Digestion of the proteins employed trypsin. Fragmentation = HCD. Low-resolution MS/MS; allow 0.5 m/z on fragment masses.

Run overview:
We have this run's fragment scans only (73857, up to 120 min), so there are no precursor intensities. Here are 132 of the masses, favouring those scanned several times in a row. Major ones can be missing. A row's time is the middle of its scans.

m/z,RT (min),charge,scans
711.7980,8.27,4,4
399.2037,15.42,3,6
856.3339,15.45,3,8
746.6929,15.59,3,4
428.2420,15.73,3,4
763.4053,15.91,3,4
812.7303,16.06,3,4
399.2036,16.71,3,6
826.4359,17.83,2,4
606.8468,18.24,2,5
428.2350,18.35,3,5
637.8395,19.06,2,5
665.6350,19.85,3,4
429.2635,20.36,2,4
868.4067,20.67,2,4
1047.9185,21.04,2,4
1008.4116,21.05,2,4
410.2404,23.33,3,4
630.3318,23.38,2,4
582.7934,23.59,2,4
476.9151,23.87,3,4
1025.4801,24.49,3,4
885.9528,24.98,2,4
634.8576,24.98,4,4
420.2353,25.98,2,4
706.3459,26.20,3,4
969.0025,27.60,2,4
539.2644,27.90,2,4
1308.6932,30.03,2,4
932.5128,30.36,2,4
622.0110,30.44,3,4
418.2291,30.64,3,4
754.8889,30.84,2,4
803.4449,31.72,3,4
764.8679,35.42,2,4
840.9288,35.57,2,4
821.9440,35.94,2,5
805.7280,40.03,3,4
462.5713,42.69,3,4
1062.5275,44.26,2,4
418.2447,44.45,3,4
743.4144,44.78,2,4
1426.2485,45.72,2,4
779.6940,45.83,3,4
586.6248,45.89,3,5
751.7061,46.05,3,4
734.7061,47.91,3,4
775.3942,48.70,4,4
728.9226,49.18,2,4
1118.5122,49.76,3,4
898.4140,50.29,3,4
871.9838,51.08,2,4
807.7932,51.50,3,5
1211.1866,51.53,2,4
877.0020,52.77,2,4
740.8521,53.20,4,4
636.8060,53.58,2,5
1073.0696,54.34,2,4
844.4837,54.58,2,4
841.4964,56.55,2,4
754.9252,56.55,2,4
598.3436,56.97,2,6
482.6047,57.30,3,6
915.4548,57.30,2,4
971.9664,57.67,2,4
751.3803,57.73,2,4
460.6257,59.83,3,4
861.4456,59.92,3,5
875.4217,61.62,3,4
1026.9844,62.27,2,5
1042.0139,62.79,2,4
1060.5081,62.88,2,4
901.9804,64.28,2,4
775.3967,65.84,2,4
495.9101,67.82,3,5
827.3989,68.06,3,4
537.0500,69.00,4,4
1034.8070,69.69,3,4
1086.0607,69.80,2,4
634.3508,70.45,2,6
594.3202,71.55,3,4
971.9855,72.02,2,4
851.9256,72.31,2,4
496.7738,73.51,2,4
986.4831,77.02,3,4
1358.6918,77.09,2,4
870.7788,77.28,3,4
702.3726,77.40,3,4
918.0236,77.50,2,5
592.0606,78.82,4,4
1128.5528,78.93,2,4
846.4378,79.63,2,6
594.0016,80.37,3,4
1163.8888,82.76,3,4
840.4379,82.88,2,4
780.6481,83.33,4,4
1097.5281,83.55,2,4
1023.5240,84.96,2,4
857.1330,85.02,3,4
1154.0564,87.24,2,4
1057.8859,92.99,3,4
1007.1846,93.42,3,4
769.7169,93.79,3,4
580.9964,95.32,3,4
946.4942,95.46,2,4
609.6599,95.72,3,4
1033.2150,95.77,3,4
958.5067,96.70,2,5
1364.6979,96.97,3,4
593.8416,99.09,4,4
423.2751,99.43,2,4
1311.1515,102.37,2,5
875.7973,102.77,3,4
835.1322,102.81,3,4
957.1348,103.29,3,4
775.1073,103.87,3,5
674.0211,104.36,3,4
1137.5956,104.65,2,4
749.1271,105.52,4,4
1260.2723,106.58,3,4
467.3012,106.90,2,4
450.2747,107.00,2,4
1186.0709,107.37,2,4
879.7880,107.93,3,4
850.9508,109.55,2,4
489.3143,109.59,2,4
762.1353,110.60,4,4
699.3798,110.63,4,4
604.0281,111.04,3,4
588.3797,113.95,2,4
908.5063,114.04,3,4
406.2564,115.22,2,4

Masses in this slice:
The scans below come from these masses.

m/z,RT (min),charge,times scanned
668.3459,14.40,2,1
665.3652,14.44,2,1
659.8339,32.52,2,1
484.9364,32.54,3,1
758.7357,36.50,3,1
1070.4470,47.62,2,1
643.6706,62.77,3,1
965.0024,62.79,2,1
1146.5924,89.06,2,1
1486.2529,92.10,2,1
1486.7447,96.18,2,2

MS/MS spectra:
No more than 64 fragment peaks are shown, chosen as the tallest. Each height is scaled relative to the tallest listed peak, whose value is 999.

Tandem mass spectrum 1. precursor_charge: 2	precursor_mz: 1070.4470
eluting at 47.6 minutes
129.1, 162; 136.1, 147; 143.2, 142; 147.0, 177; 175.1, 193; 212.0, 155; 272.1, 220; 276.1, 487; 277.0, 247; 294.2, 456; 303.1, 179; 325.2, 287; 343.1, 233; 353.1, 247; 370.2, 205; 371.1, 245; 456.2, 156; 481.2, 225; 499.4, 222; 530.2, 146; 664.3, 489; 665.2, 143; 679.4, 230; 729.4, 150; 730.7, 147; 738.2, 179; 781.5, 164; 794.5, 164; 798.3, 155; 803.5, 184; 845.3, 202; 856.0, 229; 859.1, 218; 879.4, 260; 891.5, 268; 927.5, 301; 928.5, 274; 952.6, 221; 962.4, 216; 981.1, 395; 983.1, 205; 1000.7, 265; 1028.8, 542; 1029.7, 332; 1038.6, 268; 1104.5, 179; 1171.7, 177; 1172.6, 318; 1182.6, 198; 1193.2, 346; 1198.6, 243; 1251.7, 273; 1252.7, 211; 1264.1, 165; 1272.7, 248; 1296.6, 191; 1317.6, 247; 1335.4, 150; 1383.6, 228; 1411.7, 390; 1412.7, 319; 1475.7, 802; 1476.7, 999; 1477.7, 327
Interpreted peaks:
y1 +R: 175.1
y7: 679.4
y8 +D: 794.5
y9 +P: 891.5
y10 +A: 962.4
y12 +YG: 1182.6
y14 +GG: 1296.6
y15 +S: 1383.6
b11-17: 1104.5
a7: 729.4
imm Y: 136.1
Suggested sequence: MGM[Oxidation]GNSYSGGYGAPDGLGGYGR, probability 0.50; else M[Oxidation]GMGNSYSGGYGAPDGLGGYGR, probability 0.40

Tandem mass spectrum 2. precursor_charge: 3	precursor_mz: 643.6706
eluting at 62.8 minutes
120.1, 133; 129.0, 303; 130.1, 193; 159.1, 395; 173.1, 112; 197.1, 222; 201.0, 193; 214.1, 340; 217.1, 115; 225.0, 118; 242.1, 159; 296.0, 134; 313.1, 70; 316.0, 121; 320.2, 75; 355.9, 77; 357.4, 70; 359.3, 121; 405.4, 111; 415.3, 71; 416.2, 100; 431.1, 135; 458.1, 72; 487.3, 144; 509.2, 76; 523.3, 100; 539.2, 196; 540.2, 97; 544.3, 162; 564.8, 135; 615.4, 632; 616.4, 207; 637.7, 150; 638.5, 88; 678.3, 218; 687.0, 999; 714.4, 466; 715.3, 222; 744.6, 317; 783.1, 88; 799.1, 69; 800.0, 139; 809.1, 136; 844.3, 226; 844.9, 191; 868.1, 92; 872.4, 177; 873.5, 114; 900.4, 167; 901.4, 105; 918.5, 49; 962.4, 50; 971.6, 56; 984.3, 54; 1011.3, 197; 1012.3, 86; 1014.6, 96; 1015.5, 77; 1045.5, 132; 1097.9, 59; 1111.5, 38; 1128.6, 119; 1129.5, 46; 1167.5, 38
Interpreted peaks:
y3 +NK[Acetyl]K: 431.1
y4 +L: 544.3
y5 +A: 615.4
y6 +V: 714.4
y7 +W: 900.4
y8 +N: 1014.6
y9 +N: 1128.6
y9(2+): 564.8
y11(2+) +PF: 687.0
y12(2+) +D: 744.6
y13(2+) +E: 809.1
y14(2+) +A: 844.3
b2 +QL: 242.1
b3 +A: 313.1
y1-18: 129.0
y9-17: 1111.5
y13-18(2+): 800.0
b2-17: 225.0
b5-18: 539.2
a2: 214.1
precursor-18(3+): 637.7
imm F: 120.1
imm W: 159.1
y5 isotope: 616.4
y6 isotope: 715.3
y7 isotope: 901.4
y8 isotope: 1015.5
y9 isotope: 1129.5
Suggested sequence: QLAEDPFNNWVALNK[Acetyl]K, probability 0.75; else QLAEDPFNNWVALNKK[Acetyl], probability 0.10

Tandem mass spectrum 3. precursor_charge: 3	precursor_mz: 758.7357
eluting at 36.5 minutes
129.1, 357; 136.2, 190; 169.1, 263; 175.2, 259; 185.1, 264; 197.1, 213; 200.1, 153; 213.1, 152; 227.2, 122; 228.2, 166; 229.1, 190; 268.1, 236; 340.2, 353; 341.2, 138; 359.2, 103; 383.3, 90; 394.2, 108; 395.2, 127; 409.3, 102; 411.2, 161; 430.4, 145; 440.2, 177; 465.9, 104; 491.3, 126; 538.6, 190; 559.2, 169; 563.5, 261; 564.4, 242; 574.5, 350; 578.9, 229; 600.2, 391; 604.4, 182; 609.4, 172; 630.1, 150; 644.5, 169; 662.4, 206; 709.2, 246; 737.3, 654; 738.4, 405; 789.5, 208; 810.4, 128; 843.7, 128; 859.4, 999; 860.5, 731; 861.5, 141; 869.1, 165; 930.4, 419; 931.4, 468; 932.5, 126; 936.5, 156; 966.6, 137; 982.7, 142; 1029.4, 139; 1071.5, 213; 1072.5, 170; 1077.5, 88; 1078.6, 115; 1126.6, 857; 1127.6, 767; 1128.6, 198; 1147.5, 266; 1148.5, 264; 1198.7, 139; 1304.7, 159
Interpreted peaks:
y1 +R: 175.2
y5: 491.3
y6 +L: 604.4
y9 +PSA: 859.4
y9(2+): 430.4
y10 +A: 930.4
y10(2+): 465.9
y11 +V: 1029.4
y12 +P: 1126.6
b6: 609.4
b11: 1077.5
b12(2+) +A: 574.5
b20(2+): 936.5
b10-18: 931.4
b4 or b8-18(2+): 409.3
b10-18 isotope: 932.5
y12 isotope: 1127.6
Suggested sequence: ISHASLQ[Deamidated]PGGQAPVAPSALSAGTR, probability 0.40; else ISHASLQPGGQAPVAPSALSAGTR with an M+1 precursor, probability 0.35; else ISHASLQPGGQ[Deamidated]APVAPSALSAGTR, probability 0.15

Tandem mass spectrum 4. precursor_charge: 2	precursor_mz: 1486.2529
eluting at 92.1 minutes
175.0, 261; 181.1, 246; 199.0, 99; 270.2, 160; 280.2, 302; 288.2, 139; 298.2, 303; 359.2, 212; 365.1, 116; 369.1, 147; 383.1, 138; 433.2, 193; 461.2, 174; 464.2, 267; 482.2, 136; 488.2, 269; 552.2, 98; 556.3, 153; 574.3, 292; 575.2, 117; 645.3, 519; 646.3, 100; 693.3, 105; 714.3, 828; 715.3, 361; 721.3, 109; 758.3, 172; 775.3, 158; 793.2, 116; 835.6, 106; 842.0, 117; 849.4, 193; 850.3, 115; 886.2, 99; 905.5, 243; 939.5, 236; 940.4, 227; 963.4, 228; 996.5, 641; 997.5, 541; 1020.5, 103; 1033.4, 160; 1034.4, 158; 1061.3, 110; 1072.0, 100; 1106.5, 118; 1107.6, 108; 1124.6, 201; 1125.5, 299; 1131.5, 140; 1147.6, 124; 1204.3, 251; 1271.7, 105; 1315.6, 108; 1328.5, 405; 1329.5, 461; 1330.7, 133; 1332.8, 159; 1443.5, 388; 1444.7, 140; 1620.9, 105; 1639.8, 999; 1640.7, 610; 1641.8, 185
Interpreted peaks:
y1 +R: 175.0
y2 +I: 288.2
y3 +A: 359.2
y4 +E: 488.2
y6 +PE: 714.3
y8 +PQ: 939.5
y9 +G: 996.5
y10 +Q: 1124.6
y11 +F: 1271.7
y12 +G: 1328.5
y13 +D: 1443.5
y15 +PV: 1639.8
b4: 383.1
b5 +V: 482.2
b6 +Y: 645.3
b7 +L: 758.3
b8 +F: 905.5
b9 +Q: 1033.4
b10 +N: 1147.6
y2-18: 270.2
y10-18: 1106.5
b4-18: 365.1
b5-18: 464.2
b12-17: 1315.6
b6 isotope: 646.3
y6 isotope: 715.3
y13 isotope: 1444.7
y15 isotope: 1640.7
Suggested sequence: AIPTVYLFQNGQPVDGFQGPQPEEAIR, probability 0.99

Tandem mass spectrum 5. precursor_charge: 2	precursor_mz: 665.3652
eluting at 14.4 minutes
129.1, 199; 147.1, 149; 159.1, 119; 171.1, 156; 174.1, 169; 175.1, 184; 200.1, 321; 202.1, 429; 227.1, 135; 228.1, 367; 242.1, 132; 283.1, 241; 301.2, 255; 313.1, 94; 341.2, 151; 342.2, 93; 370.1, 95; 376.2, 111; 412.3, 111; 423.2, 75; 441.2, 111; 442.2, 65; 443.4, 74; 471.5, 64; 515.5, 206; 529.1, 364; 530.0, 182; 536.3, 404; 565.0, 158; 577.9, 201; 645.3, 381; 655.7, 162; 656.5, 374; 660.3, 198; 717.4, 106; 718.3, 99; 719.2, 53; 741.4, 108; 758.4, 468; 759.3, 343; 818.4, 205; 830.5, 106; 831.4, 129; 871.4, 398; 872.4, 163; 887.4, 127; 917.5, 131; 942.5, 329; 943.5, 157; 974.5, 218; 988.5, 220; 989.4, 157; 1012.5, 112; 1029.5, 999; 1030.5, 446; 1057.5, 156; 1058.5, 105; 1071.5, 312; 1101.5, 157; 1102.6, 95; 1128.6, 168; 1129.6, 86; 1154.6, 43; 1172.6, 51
Interpreted peaks:
y1 +K: 147.1
y5: 645.3
y6 +I: 758.4
y7 +L: 871.4
y8 +A: 942.5
y9 +S: 1029.5
y9(2+): 515.5
y10 +V: 1128.6
y10(2+): 565.0
b2 +NS: 202.1
b3 +V: 301.2
y1-18: 129.1
y9-17: 1012.5
b3-18: 283.1
b4-18: 370.1
b5-18: 441.2
a2: 174.1
precursor-18(2+): 656.5
y7 isotope: 872.4
y8 isotope: 943.5
y9 isotope: 1030.5
y10 isotope: 1129.6
Suggested sequence: NSVSALINNNRK, probability 0.99

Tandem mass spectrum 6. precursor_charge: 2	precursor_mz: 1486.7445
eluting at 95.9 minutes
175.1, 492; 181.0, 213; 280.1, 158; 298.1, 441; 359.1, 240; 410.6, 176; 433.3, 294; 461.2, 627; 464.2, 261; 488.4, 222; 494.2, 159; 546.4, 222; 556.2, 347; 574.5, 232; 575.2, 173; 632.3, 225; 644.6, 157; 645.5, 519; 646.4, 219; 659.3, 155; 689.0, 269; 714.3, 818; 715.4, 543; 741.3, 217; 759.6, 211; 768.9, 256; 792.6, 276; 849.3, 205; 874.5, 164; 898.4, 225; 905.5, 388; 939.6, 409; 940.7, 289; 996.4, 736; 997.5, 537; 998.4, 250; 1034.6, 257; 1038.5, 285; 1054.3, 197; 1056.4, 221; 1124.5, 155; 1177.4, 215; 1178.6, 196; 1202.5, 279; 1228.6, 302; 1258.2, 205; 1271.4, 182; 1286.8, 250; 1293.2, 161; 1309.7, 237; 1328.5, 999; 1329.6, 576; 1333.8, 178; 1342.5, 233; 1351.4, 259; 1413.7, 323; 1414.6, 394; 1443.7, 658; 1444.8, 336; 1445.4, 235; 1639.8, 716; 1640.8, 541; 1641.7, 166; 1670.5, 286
Compared with scan 4, this peptide measures about 0.98 Da heavier. The peaks in common include scan 4's y6, y8, y9, y10, y11, y12, y13 and y15.
Interpreted peaks:
y1 +R: 175.1
y3 +AI: 359.1
y4 +E: 488.4
y6 +PE: 714.3
y8 +PQ: 939.6
y9 +G: 996.4
y10 +Q: 1124.5
y11 +F: 1271.4
y12 +G: 1328.5
y13 +D: 1443.7
y15 +PV: 1639.8
y19(2+): 1034.6
b6: 645.5
b8 +LF: 905.5
b12: 1333.8
y23-18(2+): 1286.8
b5-18: 464.2
b6 isotope: 646.4
y8 isotope: 940.7
y9 isotope: 997.5
y12 isotope: 1329.6
y13 isotope: 1444.8
y15 isotope: 1640.8
Suggested sequence: AIPTVYLFQN[Deamidated]GQPVDGFQGPQPEEAIR, probability 0.65; else AIPTVYLFQ[Deamidated]NGQPVDGFQGPQPEEAIR, probability 0.25; else AIPTVYLFQNGQ[Deamidated]PVDGFQGPQPEEAIR, probability 0.10

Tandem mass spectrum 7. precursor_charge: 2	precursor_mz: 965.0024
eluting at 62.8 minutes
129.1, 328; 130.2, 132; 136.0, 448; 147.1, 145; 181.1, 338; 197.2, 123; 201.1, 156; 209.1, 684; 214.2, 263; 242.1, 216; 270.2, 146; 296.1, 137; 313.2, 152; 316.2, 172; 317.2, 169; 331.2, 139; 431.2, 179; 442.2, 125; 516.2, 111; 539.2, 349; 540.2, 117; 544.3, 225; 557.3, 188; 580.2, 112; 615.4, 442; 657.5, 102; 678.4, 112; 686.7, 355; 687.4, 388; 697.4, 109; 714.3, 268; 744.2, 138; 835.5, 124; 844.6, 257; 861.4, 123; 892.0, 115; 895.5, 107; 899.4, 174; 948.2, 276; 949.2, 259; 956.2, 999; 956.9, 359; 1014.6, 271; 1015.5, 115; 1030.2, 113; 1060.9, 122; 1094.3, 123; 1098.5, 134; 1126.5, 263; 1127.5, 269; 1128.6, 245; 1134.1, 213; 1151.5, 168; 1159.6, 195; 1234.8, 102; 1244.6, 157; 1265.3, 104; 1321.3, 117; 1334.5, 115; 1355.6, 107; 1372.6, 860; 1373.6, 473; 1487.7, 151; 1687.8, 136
Interpreted peaks:
y1 +K: 147.1
y2 +K[Acetyl]: 317.2
y3 +N: 431.2
y4 +L: 544.3
y5 +A: 615.4
y6 +V: 714.3
y8 +NW: 1014.6
y9 +N: 1128.6
y11 +PF: 1372.6
y11(2+): 687.4
y12 +D: 1487.7
y14 +AE: 1687.8
y14(2+): 844.6
b2 +QL: 242.1
b3 +A: 313.2
b4 +E: 442.2
b5 +D: 557.3
y1-18: 129.1
y6-17: 697.4
y14-18(2+): 835.5
b3-17: 296.1
b5-18: 539.2
a2: 214.2
b15(2+) or y15-18(2+): 892.0
precursor-18(2+): 956.2
precursor-17(2+): 956.9
y8 isotope: 1015.5
y11 isotope: 1373.6
Suggested sequence: QLAEDPFNNWVALNK[Acetyl]K, probability 0.90

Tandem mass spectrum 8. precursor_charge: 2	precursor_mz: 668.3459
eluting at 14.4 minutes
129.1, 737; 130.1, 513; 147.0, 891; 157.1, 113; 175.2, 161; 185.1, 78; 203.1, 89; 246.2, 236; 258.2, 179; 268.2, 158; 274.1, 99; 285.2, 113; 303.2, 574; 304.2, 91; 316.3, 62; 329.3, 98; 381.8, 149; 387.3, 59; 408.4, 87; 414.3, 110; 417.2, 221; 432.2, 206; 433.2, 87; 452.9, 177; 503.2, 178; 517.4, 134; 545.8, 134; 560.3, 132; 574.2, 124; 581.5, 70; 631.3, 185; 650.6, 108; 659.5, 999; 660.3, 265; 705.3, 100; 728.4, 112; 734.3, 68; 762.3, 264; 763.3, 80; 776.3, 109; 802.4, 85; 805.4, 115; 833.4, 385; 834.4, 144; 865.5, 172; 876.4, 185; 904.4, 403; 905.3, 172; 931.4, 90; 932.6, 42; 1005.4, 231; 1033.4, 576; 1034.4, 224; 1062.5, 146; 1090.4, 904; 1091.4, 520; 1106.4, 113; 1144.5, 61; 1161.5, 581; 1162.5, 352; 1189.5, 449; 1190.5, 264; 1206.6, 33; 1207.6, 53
Interpreted peaks:
y1 +K: 147.0
y2 +V: 246.2
y3 +G: 303.2
y5 +AE: 503.2
y6 +A: 574.2
y7 +M: 705.3
y8 +A: 776.3
y9 +Q: 904.4
y11 +RF: 1207.6
b4: 560.3
b5 +A: 631.3
b6 +M: 762.3
b6(2+): 381.8
b7 +A: 833.4
b7(2+): 417.2
b9 +AE: 1033.4
b10 +G: 1090.4
b10(2+): 545.8
b11 +V: 1189.5
y1-18: 129.1
b2-17: 268.2
a6: 734.3
a7: 805.4
a8: 876.4
a9: 1005.4
a10: 1062.5
b2 or y3-18: 285.2
y4-18 or b3-18: 414.3
y4 or b3: 432.2
y9(2+) or b8(2+): 452.9
b9(2+) or y10-18(2+): 517.4
precursor-18(2+): 659.5
b6 isotope: 763.3
b7 isotope: 834.4
y9 isotope: 905.3
b10 isotope: 1091.4
Suggested sequence: QRFQAMAAEGVK, probability 0.80; else RQFQAMAAEGVK, probability 0.20

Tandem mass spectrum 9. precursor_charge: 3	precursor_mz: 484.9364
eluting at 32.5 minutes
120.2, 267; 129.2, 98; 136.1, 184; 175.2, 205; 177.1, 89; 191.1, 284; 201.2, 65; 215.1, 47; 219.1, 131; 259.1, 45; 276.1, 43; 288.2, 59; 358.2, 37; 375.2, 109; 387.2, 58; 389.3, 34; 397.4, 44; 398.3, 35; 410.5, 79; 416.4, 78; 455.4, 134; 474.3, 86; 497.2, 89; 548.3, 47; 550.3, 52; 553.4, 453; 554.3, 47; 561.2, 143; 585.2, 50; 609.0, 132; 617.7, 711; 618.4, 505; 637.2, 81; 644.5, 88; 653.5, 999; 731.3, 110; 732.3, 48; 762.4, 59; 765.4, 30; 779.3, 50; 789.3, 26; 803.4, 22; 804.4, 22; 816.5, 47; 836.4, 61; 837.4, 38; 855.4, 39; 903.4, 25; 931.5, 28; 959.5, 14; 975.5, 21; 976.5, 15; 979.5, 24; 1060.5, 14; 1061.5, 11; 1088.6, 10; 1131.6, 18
Interpreted peaks:
y1 +R: 175.2
y2 +T: 276.1
y3 +V: 375.2
y4 +V: 474.3
y5 +Y: 637.2
y6 +Q: 765.4
y7 +A: 836.4
y8(2+) +R: 497.2
y9(2+) +L: 553.4
y10(2+) +E: 617.7
y11(2+) +A: 653.5
b2 +FA: 219.1
b7: 816.5
b8 +Y: 979.5
y2-17: 259.1
y3-17: 358.2
y8-17: 975.5
y10-18(2+): 609.0
y11-18(2+): 644.5
b2-18: 201.2
a2: 191.1
imm F: 120.2
imm Y: 136.1
y7 isotope: 837.4
y8-17 isotope: 976.5
Suggested sequence: FAELRAQYVVTR, probability 0.99

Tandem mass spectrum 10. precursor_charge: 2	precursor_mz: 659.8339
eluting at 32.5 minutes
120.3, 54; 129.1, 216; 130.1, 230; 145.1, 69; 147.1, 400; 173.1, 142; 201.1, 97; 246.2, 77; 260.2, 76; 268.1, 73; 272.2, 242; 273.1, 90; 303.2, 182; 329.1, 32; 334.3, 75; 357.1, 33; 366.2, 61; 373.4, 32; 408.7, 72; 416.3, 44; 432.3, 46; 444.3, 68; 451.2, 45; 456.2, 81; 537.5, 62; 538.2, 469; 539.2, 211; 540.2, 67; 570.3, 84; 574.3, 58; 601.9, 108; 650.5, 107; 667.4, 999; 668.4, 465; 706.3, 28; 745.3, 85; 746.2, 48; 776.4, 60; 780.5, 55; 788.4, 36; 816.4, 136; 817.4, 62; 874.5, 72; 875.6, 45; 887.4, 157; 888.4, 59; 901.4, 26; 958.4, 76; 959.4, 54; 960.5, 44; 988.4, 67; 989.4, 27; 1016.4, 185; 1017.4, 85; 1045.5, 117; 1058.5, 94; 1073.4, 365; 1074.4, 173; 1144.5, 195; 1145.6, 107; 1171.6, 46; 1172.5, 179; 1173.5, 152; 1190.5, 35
Interpreted peaks:
y1 +K: 147.1
y2 +V: 246.2
y3 +G: 303.2
y4 +E: 432.3
y6 +AA: 574.3
y8 +AM: 776.4
b2 +[Gln->pyro-Glu]-QR: 268.1
b6: 745.3
b7 +A: 816.4
b8 +A: 887.4
b9 +E: 1016.4
b10 +G: 1073.4
b11 +V: 1172.5
y1-18: 129.1
y1-17: 130.1
y11-17: 1190.5
a7: 788.4
a9: 988.4
a10: 1045.5
a11: 1144.5
b6 isotope: 746.2
b7 isotope: 817.4
b8 isotope: 888.4
b9 isotope: 1017.4
b10 isotope: 1074.4
b11 isotope: 1173.5
Suggested sequence: [Gln->pyro-Glu]-QRFQAMAAEGVK, probability 0.99

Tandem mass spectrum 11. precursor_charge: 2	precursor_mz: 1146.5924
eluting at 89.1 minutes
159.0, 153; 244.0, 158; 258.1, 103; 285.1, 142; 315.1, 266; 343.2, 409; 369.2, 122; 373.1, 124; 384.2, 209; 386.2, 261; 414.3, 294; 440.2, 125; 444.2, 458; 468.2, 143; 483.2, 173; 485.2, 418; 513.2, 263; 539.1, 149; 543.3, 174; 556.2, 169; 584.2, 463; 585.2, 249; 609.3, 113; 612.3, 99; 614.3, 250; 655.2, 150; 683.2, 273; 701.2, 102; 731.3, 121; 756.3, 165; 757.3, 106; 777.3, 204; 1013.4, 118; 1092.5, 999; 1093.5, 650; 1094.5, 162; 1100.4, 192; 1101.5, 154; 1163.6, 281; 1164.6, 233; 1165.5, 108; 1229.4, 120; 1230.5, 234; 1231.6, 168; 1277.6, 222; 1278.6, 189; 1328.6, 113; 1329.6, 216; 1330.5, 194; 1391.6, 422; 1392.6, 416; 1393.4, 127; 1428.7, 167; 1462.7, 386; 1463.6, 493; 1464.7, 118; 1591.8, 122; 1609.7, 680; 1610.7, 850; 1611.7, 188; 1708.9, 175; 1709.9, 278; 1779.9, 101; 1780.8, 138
Interpreted peaks:
y3 +PAR: 343.2
y4 +T: 444.2
y5 +V: 543.3
y6 +A: 614.3
y7 +Y: 777.3
y10 +PAF: 1092.5
y11 +A: 1163.6
y12 +N: 1277.6
y13 +N: 1391.6
y14 +A: 1462.7
y15 +F: 1609.7
y16 +V: 1708.9
y17 +A: 1779.9
b3 +AEG: 258.1
b4 +G: 315.1
b5 +V: 414.3
b6 +V: 513.2
b7 +A: 584.2
b8 +V: 683.2
y15-18: 1591.8
a5: 386.2
a6: 485.2
a7: 556.2
a8: 655.2
y10 isotope: 1093.5
y11 isotope: 1164.6
y12 isotope: 1278.6
y13 isotope: 1392.6
y15 isotope: 1610.7
y17 isotope: 1780.8
Suggested sequence: AEGGVVAVFANNAPAFYAVTPAR, probability 0.99

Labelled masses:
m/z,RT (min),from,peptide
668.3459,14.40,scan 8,QRFQAMAAEGVK (uncertain)
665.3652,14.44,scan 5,NSVSALINNNRK
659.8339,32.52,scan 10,[Gln->pyro-Glu]-QRFQAMAAEGVK
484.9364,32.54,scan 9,FAELRAQYVVTR
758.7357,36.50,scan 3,ISHASLQ[Deamidated]PGGQAPVAPSALSAGTR (modification uncertain)
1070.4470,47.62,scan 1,MGM[Oxidation]GNSYSGGYGAPDGLGGYGR (site uncertain)
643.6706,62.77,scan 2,QLAEDPFNNWVALNK[Acetyl]K (site uncertain)
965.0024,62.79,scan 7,QLAEDPFNNWVALNK[Acetyl]K
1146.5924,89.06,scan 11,AEGGVVAVFANNAPAFYAVTPAR
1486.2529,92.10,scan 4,AIPTVYLFQNGQPVDGFQGPQPEEAIR
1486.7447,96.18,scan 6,AIPTVYLFQN[Deamidated]GQPVDGFQGPQPEEAIR (site uncertain)